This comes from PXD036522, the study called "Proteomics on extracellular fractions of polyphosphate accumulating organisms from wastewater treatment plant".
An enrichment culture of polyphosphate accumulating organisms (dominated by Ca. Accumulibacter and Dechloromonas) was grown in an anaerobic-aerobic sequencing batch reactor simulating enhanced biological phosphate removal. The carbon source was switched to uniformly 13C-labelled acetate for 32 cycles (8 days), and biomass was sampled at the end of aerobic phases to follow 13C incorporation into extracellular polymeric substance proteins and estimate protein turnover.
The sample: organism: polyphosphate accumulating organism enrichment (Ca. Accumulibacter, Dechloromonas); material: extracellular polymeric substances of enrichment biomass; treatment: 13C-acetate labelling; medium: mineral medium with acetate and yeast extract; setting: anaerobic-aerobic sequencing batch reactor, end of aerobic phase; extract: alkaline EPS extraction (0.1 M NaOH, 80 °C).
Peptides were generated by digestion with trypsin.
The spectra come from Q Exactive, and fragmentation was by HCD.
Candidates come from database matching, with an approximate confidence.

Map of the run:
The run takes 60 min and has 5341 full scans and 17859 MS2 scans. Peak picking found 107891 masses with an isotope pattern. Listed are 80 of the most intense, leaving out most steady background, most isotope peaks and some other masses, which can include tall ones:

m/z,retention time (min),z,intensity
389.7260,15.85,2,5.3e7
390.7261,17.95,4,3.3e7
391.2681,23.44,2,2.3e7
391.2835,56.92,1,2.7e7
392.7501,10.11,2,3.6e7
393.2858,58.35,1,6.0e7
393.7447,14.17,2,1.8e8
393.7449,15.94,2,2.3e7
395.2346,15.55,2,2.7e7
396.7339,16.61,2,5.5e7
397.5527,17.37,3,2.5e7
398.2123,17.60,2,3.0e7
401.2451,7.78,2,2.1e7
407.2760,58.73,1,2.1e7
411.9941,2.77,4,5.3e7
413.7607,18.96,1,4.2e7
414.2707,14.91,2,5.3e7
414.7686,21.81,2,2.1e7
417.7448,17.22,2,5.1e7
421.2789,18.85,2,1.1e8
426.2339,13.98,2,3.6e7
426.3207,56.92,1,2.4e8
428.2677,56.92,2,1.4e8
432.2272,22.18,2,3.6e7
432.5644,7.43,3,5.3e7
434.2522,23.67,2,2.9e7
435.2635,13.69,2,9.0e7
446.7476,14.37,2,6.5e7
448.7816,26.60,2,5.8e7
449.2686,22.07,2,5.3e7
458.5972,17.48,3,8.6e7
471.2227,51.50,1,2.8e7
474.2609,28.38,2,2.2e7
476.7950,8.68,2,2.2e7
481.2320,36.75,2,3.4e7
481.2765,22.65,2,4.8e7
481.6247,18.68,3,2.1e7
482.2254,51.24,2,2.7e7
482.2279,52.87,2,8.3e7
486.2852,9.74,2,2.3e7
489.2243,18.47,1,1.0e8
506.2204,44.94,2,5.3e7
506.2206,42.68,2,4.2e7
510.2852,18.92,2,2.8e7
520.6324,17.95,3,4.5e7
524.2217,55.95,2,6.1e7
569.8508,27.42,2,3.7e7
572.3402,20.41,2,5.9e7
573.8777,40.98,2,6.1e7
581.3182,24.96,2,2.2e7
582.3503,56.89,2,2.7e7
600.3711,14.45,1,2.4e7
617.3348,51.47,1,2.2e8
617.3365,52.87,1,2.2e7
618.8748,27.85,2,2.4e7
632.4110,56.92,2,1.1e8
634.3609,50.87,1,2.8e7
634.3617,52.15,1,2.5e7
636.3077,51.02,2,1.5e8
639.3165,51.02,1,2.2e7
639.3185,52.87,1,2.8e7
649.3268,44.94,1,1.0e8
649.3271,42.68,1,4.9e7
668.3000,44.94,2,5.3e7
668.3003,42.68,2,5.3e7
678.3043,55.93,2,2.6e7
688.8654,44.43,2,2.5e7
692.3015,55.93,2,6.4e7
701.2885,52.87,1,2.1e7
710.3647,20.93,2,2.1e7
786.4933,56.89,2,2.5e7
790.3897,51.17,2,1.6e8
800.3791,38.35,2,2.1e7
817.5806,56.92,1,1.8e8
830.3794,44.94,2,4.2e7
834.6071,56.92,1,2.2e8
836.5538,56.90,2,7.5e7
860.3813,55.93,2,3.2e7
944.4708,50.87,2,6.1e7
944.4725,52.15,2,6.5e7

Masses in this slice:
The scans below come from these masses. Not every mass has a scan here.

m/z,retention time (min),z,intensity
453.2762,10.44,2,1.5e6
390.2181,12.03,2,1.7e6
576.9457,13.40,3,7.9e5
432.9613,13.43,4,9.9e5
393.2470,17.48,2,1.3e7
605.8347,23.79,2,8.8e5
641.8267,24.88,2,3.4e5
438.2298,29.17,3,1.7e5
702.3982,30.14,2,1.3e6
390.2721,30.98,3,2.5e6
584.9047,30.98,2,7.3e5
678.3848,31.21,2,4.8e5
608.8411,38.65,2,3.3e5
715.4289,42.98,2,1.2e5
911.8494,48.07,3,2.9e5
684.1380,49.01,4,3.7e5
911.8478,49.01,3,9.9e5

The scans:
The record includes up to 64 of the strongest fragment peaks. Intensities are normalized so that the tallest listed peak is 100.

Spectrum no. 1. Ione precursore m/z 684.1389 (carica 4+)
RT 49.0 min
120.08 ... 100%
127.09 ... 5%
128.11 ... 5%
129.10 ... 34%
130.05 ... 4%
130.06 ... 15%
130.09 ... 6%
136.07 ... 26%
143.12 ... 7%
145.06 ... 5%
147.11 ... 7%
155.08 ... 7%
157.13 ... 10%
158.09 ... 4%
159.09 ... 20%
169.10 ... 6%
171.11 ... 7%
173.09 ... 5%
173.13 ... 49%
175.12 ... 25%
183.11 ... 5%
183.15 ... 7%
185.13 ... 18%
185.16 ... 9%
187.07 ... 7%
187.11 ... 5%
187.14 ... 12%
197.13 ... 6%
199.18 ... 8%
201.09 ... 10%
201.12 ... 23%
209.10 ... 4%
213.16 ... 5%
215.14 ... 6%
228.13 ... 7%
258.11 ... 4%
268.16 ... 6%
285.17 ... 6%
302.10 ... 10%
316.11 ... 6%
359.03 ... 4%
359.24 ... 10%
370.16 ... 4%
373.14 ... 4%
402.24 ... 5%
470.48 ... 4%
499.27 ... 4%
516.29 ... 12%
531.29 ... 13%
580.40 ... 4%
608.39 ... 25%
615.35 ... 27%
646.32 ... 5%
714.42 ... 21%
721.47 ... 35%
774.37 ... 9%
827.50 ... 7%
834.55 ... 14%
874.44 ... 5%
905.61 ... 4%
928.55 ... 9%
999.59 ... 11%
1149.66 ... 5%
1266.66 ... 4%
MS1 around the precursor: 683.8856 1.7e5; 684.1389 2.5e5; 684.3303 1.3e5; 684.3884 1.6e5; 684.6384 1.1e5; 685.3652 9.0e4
Peak assignments: y1-NH3 158.09; y1 175.12; GEA internal 258.11; b3 285.17; DGE internal 302.10; AED internal 316.11; DGEA internal 373.14; y3 402.24; y4-NH3 499.27; y4 516.29; a6 580.40; b6 608.39; y5 615.35; y6 714.42; b7 721.47; y7 827.50; b8 834.55; y8 928.55; y9 999.59; b11 1149.66
Peptide call: AGRPLLIIAEDVDGEALATLVVNNIR selected as M+1
Posterior probability: 0.99
Next best: -

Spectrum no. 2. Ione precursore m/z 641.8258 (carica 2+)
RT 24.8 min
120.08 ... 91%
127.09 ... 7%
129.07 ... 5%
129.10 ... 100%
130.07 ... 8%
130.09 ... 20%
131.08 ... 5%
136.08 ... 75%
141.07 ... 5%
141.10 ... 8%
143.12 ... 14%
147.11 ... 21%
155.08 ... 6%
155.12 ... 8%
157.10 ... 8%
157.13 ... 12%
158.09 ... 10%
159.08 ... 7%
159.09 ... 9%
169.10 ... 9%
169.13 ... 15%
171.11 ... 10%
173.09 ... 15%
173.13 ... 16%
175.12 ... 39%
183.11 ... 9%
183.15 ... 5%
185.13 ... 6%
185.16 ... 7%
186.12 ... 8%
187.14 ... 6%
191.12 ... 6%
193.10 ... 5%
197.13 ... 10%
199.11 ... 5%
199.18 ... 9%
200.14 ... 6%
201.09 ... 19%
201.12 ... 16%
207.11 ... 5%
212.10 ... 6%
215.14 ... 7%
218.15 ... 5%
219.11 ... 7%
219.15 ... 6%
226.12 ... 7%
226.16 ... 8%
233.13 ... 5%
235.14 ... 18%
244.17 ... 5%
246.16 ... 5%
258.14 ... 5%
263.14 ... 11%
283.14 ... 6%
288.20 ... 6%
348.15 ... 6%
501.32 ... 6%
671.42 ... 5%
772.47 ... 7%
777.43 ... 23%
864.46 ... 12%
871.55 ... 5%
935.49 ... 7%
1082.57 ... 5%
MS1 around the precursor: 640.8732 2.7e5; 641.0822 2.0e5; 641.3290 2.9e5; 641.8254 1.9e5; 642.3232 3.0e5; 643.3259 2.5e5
Peak assignments: immonium F 120.08; immonium Y 136.08; y1-NH3 158.09; a2 173.09; y1 175.12; b2 201.09; y2 246.16; b3 348.15; y7 777.43; y8 864.46; y9 935.49; y10 1082.57
Peptide call: AEFASPYLSAAR
Posterior probability: 0.99
Next best: -

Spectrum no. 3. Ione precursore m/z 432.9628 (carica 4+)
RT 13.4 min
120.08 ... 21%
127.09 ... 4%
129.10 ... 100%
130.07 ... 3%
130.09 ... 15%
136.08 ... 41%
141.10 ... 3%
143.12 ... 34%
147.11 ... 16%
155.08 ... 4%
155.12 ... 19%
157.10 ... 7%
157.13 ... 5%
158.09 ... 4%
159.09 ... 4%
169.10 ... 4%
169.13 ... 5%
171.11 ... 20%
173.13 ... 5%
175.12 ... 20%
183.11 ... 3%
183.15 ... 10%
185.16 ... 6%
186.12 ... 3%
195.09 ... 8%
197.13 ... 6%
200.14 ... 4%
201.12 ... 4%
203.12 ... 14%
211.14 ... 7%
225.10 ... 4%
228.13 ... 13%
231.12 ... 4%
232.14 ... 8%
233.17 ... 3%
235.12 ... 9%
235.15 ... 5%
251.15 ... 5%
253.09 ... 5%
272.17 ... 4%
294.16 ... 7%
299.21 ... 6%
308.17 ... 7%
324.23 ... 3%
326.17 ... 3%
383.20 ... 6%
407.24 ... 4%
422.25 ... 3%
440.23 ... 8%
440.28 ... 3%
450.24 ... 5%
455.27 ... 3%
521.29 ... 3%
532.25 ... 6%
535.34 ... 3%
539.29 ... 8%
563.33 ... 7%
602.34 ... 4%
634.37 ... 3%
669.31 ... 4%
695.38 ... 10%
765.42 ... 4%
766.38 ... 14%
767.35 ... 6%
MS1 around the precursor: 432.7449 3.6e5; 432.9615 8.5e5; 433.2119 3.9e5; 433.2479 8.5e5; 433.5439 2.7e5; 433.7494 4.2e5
Peak assignments: a2 129.10; b2 157.10; y1-NH3 158.09; y1 175.12; y2 232.14; PID internal 326.17; y6 532.25; y7 669.31
Peptide call: GVVMNPIDHPHGGGEGR
Posterior probability: 0.90
Next best: -

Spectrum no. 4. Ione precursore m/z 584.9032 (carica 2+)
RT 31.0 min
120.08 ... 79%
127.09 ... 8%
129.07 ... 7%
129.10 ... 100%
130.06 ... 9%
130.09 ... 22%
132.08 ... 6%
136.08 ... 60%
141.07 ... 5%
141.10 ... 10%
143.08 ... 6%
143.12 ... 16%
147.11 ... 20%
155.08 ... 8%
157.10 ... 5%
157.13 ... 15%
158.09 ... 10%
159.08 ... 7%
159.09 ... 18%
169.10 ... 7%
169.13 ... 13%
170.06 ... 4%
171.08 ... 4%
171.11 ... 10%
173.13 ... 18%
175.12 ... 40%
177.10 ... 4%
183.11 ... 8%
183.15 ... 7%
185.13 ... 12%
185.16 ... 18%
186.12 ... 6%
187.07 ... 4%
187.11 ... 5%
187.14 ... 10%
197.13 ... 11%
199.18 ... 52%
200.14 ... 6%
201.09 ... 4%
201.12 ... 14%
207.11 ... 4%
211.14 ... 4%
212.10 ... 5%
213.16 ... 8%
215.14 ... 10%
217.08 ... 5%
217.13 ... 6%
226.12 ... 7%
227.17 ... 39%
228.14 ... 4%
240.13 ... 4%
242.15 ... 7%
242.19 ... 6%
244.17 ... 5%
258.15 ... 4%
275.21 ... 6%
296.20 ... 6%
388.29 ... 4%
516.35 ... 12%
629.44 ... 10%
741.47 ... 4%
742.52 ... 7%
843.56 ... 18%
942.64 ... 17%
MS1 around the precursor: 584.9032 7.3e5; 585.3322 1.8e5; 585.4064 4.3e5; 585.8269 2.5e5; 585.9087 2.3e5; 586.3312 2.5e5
Peak assignments: y1-H2O 129.10; y1-NH3 130.09; y1 147.11; a2 199.18; b2 227.17; LGA internal 242.15; y2 275.21; y3 388.29; y5 516.35; y6 629.44; y7 742.52; y8 843.56; y9 942.64
Peptide call: ILVTLLGALKK
Posterior probability: 0.50
Next best: IIVTLLGALKK 0.50

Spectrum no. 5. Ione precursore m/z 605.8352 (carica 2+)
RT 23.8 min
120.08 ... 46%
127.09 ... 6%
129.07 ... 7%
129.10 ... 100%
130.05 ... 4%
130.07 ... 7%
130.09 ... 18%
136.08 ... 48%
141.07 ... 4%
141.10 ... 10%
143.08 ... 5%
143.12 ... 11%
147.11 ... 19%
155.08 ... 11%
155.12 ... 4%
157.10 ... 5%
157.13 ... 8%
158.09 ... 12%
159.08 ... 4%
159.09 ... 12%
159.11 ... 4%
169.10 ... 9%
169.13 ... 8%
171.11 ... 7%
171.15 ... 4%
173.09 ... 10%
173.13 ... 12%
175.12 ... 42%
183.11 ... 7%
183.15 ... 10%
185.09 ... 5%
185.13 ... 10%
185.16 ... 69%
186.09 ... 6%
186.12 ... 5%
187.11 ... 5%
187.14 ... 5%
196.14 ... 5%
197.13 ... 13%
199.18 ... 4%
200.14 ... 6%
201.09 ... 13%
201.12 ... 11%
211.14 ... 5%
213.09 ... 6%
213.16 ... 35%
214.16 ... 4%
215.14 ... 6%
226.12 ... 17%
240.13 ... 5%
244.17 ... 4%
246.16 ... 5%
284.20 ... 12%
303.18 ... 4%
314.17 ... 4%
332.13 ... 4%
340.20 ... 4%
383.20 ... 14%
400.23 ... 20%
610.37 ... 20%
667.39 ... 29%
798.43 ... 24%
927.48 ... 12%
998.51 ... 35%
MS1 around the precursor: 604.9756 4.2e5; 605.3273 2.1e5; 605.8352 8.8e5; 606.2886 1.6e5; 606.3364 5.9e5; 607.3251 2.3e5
Peak assignments: y1-NH3 158.09; y1 175.12; a2 185.16; b2 213.16; PGA internal 226.12; y2 246.16; b3 284.20; y3 303.18; IAE internal 314.17; AEM internal 332.13; y4-NH3 383.20; y4 400.23; y6 610.37; y7 667.39; y8 798.43; y9 927.48; y10 998.51
Peptide call: VIAEMGPLPGAR
Posterior probability: 0.99
Next best: -

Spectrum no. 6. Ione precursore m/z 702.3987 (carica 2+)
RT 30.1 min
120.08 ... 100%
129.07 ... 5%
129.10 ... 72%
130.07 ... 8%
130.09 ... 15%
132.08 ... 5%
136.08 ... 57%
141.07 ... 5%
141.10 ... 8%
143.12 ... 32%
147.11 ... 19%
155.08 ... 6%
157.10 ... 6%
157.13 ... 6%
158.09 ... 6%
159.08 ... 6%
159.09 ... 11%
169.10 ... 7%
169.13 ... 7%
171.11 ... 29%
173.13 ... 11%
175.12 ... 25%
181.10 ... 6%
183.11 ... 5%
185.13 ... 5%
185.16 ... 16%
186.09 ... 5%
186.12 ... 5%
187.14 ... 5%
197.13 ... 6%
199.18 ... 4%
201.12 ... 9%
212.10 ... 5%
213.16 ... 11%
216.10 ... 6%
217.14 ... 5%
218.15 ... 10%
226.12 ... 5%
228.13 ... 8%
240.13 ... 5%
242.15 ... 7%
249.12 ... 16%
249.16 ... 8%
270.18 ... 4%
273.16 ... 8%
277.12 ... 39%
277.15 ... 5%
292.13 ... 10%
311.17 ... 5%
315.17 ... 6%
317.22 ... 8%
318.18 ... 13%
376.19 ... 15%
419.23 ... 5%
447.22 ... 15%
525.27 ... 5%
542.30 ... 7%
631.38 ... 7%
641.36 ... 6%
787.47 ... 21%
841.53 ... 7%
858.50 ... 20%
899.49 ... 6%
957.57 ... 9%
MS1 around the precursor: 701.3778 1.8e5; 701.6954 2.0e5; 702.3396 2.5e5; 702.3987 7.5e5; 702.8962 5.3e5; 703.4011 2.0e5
Peak assignments: immonium F 120.08; y1-H2O 129.10; y1-NH3 130.09; a2 143.12; y1 147.11; b2 171.11; y2-NH3 201.12; y2 218.15; VAG internal 228.13; VVA internal 270.18; VTN internal 315.17; y3 317.22; b3 318.18; VFE internal 376.19; a4 419.23; b4 447.22; y6 631.38; y8 787.47; y9 858.50; y10 957.57
Peptide call: AVFEVAGVTNVVAK
Posterior probability: 0.99
Next best: -

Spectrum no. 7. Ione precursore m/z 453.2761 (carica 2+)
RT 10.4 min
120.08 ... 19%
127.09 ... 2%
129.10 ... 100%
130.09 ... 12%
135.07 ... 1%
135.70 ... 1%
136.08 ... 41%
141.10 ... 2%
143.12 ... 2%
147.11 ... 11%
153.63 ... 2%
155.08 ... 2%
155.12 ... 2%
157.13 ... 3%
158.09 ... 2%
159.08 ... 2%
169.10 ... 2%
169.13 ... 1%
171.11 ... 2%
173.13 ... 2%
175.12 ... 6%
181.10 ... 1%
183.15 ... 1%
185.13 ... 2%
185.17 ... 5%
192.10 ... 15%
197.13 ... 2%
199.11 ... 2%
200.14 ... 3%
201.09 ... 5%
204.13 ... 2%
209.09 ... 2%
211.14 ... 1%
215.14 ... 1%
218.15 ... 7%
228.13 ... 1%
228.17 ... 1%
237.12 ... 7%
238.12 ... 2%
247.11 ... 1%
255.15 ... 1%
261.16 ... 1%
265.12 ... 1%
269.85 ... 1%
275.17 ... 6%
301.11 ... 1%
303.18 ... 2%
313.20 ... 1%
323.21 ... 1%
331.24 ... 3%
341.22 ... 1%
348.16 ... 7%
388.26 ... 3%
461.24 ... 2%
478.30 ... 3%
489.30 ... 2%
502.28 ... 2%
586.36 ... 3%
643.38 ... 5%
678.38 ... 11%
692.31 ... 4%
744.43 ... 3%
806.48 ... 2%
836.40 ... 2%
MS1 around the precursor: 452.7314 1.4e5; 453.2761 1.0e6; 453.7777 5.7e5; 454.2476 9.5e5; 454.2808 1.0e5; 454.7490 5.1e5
Peak assignments: immonium F 120.08; y1-H2O 129.10; y1-NH3 130.09; y1 147.11; y2-H2O 200.14; b2-NH3 211.14; y2 218.15; b2 228.17; y3 331.24; AEF internal 348.16; AEFL internal 461.24; y4 478.30; y6 678.38; y7 806.48
Peptide call: VKAEFLAK
Posterior probability: 0.90
Next best: -

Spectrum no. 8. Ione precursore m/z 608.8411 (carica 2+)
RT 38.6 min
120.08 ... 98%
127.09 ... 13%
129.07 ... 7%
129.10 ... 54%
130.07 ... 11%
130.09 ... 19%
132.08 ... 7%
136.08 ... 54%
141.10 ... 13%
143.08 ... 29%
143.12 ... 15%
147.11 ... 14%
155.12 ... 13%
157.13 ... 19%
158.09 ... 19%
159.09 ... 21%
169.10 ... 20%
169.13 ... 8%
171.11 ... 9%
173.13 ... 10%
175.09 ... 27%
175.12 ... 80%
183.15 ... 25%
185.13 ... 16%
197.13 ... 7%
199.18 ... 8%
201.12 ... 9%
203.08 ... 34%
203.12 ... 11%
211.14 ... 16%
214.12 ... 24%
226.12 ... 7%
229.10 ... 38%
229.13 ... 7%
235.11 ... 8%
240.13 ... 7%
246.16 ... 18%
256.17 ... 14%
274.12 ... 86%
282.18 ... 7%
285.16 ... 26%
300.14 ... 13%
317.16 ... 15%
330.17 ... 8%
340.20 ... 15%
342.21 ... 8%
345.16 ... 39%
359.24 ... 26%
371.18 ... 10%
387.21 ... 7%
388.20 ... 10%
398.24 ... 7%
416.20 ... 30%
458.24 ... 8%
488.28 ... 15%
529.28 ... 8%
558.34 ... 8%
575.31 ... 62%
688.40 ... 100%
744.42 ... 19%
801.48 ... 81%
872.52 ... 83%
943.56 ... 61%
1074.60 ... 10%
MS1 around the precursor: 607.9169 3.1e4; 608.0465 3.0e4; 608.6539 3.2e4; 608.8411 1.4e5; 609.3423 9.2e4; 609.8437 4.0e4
Peak assignments: b2 143.08; AI-CO internal 157.13; y1-NH3 158.09; LS-CO internal 173.13; AM-CO internal 175.09; y1 175.12; AI internal 185.13; LS internal 201.12; AM internal 203.08; y2-NH3 229.13; y2 246.16; AAI internal 256.17; b3 274.12; a4 317.16; LSE internal 330.17; y3-NH3 342.21; b4 345.16; y3 359.24; MAAI internal 387.21; a5 388.20; b5 416.20; y4 488.28; b6 529.28; y5 575.31; y6 688.40; y7 801.48; y8 872.52; y9 943.56; y10 1074.60
Peptide call: AAMAAILSELAR
Posterior probability: 0.99
Next best: -

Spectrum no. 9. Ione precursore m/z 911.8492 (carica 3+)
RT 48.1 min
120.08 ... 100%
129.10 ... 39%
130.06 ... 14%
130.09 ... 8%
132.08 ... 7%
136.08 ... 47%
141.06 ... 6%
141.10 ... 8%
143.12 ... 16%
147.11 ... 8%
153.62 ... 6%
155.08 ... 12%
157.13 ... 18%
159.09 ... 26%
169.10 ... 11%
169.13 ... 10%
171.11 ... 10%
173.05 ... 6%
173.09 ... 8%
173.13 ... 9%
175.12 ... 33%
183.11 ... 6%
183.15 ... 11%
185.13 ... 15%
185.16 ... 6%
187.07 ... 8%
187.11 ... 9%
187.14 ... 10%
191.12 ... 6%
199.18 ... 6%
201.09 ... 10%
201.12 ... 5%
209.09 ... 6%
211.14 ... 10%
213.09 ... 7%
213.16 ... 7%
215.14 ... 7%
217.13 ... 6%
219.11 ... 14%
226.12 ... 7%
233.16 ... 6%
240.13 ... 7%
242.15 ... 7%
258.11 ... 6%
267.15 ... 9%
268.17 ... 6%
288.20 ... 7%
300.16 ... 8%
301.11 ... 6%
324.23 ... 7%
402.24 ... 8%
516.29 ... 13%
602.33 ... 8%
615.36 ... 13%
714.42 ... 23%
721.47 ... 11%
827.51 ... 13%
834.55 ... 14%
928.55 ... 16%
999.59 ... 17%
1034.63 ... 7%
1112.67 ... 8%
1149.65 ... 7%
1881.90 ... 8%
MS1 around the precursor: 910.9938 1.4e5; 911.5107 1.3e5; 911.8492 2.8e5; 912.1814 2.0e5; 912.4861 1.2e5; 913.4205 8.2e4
Peak assignments: y1 175.12; GEA internal 258.11; y2 288.20; PLL internal 324.23; y3 402.24; y4 516.29; y5 615.36; y6 714.42; b7 721.47; y7 827.51; b8 834.55; y8 928.55; y9 999.59; b10 1034.63; y10 1112.67; b11 1149.65
Peptide call: AGRPLLIIAEDVDGEALATLVVNNIR selected as M+1
Posterior probability: 0.99
Next best: -

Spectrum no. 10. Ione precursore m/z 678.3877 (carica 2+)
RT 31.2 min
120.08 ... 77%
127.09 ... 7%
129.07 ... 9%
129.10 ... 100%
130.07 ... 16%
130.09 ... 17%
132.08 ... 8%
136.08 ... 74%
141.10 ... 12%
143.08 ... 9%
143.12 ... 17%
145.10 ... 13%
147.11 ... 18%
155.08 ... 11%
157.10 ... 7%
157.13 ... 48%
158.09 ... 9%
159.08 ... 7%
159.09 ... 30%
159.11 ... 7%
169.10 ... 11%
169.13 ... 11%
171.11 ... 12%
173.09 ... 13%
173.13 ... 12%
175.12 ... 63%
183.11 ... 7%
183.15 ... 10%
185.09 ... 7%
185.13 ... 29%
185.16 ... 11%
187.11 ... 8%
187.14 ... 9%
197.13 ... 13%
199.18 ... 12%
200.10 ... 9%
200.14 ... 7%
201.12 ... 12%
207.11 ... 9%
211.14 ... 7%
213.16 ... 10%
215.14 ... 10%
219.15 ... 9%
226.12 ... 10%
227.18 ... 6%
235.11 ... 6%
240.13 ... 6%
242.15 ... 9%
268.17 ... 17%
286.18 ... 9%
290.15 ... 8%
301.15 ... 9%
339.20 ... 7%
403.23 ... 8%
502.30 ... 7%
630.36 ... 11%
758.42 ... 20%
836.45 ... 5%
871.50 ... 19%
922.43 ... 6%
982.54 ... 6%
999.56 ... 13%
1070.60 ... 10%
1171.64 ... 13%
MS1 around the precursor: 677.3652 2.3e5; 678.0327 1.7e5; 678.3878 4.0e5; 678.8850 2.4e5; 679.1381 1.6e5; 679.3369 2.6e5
Peak assignments: a2 157.13; y1-NH3 158.09; y1 175.12; b2 185.13; b3-H2O 268.17; b3 286.18; y2 290.15; b4-H2O 339.20; y3 403.23; y4 502.30; y5 630.36; y6 758.42; y7 871.50; y8-NH3 982.54; y8 999.56; y9 1070.60; y10 1171.64
Peptide call: AITAQLQQVLDR
Posterior probability: 0.99
Next best: -

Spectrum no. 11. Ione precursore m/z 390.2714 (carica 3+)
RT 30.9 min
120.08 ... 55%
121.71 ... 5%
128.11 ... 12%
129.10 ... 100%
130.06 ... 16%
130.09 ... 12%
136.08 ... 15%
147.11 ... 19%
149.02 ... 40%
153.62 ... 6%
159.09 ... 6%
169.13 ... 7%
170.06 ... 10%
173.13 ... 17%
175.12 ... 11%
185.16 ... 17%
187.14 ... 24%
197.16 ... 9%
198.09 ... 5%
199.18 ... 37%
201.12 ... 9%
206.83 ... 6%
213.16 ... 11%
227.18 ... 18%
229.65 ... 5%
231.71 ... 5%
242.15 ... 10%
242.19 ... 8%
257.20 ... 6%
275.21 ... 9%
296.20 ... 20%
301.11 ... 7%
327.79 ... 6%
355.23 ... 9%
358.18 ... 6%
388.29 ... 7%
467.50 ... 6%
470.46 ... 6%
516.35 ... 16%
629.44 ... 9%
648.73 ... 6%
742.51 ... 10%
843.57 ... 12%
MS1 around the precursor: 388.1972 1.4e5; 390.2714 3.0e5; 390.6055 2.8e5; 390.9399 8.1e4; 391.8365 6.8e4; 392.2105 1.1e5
Peak assignments: y1-H2O 129.10; y1-NH3 130.09; y1 147.11; a2 199.18; b2 227.18; LGA internal 242.15; y2-H2O 257.20; y2 275.21; LLGA internal 355.23; y3 388.29; y5 516.35; y6 629.44; y7 742.51; y8 843.57
Peptide call: ILVTLLGALKK
Posterior probability: 0.50
Next best: IIVTLLGALKK 0.50

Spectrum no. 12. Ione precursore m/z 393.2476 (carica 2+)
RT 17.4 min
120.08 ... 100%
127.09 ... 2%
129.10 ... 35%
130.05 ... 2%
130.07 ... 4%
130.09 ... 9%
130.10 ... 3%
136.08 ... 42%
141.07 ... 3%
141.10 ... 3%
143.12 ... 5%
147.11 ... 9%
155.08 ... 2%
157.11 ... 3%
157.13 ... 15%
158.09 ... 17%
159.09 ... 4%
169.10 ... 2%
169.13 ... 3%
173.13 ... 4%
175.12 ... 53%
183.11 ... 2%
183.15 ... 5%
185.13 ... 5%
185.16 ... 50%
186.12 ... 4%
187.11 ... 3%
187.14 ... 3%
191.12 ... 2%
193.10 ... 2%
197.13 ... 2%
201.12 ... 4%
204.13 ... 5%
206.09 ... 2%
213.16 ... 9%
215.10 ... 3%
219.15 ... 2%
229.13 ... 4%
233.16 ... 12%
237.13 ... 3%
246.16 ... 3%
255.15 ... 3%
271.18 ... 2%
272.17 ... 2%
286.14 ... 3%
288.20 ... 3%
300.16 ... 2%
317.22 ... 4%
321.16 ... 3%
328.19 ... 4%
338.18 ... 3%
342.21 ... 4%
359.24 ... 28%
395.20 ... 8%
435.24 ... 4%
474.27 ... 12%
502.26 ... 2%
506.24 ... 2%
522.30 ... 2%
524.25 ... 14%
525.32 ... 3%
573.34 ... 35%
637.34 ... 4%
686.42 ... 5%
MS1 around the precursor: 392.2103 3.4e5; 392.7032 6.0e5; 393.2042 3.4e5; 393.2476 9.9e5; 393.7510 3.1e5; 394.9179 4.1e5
Peak assignments: y1-H2O 157.11; y1-NH3 158.09; y1 175.12; a2 185.16; b2 213.16; y2-NH3 229.13; y2 246.16; DLA internal 300.16; IVD internal 328.19; y3-NH3 342.21; y3 359.24; y4 474.27; y5 573.34; y6 686.42
Peptide call: VIVDLAR
Posterior probability: 0.98
Next best: -

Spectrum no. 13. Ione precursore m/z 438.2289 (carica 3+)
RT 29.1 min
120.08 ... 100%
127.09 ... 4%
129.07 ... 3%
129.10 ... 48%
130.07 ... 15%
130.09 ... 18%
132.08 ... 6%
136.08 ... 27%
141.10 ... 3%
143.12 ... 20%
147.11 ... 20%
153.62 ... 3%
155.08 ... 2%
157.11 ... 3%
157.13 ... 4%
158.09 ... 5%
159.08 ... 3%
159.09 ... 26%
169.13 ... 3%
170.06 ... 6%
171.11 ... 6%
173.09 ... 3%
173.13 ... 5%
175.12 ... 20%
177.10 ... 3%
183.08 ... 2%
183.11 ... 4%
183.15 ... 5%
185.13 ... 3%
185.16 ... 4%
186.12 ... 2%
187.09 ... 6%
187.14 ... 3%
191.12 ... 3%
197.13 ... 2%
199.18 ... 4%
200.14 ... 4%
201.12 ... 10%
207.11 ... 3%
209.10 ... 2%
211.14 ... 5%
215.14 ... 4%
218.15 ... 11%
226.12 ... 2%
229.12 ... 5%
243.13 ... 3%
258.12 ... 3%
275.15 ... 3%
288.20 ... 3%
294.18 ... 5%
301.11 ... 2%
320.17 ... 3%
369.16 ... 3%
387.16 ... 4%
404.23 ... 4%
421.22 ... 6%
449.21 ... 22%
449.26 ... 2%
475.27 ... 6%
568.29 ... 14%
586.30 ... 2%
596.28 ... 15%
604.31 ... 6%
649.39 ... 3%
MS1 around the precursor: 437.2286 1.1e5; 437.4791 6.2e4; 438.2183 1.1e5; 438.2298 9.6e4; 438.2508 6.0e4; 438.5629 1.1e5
Peak assignments: immonium F 120.08; y1-H2O 129.10; y1-NH3 130.09; immonium Y 136.08; y1 147.11; immonium W 159.09; y2-H2O 200.14; y2-NH3 201.12; IE-CO internal 215.14; y2 218.15; IE internal 243.13; AW internal 258.12; b2 320.17; y3 404.23; a3 421.22; b3 449.21; y4 475.27; a4 568.29; y5-H2O 586.30; b4 596.28; y5 604.31
Peptide call: RYEFIEAWAK
Posterior probability: 0.99
Next best: -

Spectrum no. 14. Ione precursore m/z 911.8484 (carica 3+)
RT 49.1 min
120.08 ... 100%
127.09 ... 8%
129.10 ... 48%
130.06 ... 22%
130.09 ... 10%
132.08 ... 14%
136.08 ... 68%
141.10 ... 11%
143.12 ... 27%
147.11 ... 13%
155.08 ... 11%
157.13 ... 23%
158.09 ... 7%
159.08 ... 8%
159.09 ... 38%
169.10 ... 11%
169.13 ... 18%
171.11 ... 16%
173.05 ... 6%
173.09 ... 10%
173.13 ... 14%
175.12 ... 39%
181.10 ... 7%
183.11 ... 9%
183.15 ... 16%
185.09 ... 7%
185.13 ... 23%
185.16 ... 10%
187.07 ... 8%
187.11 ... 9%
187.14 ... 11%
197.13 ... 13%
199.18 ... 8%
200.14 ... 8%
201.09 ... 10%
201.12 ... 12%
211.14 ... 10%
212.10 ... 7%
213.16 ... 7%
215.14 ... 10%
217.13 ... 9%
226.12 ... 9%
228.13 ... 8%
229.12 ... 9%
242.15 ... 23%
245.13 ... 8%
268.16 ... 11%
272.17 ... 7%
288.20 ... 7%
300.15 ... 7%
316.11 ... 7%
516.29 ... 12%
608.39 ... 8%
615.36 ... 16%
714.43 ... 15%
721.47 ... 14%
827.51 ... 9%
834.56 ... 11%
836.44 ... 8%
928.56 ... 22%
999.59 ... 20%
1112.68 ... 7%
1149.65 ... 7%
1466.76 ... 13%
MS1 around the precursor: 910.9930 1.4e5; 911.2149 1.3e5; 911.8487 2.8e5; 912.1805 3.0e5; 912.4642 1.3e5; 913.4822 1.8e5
Peak assignments: y1-NH3 158.09; y1 175.12; y2 288.20; y4 516.29; b6 608.39; y5 615.36; y6 714.43; b7 721.47; y7 827.51; b8 834.56; y8 928.56; y9 999.59; y10 1112.68; b11 1149.65
Peptide call: AGRPLLIIAEDVDGEALATLVVNNIR selected as M+1
Posterior probability: 0.99
Next best: -

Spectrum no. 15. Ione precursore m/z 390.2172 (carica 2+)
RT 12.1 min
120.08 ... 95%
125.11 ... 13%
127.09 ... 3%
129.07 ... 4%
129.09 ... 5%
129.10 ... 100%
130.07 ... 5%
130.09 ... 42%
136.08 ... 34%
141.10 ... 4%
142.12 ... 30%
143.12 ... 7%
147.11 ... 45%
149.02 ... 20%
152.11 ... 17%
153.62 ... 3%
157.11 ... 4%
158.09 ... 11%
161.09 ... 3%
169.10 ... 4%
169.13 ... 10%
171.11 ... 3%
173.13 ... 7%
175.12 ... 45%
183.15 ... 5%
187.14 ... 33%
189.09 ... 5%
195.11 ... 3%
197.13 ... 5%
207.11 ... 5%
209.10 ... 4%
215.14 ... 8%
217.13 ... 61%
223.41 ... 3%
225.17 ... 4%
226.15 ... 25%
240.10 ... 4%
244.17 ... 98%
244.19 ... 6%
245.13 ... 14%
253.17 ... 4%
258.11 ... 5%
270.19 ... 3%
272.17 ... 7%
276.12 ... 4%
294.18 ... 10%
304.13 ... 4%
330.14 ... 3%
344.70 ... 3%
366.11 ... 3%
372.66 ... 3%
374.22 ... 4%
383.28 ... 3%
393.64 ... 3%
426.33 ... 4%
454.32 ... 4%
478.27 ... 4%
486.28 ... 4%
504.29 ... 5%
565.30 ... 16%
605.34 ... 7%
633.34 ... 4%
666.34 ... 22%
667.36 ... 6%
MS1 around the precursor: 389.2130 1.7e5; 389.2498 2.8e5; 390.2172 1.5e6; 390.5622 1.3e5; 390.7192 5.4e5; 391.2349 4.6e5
Peak assignments: immonium F 120.08; y1-H2O 129.10; y1-NH3 130.09; y1 147.11; a2 187.14; b2-H2O 197.13; b2 215.14; y2-H2O 226.15; y2 244.17; TSS-H2O internal 258.11; TSS internal 276.12; y4 478.27; y5 565.30; b6 633.34; y6 666.34
Peptide call: LTSSFPK
Posterior probability: 0.98
Next best: -

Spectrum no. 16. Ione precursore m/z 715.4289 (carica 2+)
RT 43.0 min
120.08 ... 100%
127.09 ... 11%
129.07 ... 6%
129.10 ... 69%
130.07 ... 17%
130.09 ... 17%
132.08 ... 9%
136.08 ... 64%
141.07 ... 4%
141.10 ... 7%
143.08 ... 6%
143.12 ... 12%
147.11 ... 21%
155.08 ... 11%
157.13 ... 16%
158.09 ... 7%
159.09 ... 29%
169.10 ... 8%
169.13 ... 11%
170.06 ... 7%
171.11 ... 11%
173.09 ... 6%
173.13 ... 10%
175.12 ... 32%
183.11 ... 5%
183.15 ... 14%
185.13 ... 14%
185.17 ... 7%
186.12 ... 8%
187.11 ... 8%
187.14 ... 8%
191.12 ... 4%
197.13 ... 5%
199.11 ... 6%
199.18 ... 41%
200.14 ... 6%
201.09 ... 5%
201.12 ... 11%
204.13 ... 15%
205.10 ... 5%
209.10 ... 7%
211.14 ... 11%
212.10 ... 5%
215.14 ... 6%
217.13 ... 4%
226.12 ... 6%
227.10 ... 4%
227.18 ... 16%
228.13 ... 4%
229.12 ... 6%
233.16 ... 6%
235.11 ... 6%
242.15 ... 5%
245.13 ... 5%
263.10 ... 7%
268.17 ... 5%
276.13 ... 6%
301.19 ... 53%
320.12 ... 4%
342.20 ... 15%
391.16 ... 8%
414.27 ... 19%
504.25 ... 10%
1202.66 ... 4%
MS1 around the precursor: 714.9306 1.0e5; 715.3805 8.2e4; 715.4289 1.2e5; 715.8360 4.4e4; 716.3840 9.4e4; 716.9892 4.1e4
Peak assignments: immonium F 120.08; y1-H2O 129.10; y1-NH3 130.09; y1 147.11; y2-H2O 186.12; y2-NH3 187.11; a2 199.18; y2 204.13; b2 227.18; GAI internal 242.15; LPG internal 268.17; FGA internal 276.13; y3 301.19; DFG internal 320.12; b3 342.20; DFGA internal 391.16; y4 414.27
Peptide call: ILDFGAIVSVLPGK selected as M+1
Posterior probability: 0.90
Next best: -

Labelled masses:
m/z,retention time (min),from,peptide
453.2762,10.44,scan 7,VKAEFLAK
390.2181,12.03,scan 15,LTSSFPK
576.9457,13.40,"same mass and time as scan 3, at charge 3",GVVMNPIDHPHGGGEGR
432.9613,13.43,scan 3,GVVMNPIDHPHGGGEGR
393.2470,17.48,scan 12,VIVDLAR
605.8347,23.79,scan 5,VIAEMGPLPGAR
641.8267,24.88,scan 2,AEFASPYLSAAR
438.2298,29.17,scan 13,RYEFIEAWAK
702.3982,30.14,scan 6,AVFEVAGVTNVVAK
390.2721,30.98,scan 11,ILVTLLGALKK (I or L uncertain)
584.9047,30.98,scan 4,ILVTLLGALKK (I or L uncertain)
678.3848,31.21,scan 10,AITAQLQQVLDR
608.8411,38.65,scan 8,AAMAAILSELAR
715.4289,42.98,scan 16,ILDFGAIVSVLPGK selected as M+1
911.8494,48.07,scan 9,AGRPLLIIAEDVDGEALATLVVNNIR selected as M+1
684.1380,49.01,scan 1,AGRPLLIIAEDVDGEALATLVVNNIR selected as M+1
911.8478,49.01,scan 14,AGRPLLIIAEDVDGEALATLVVNNIR selected as M+1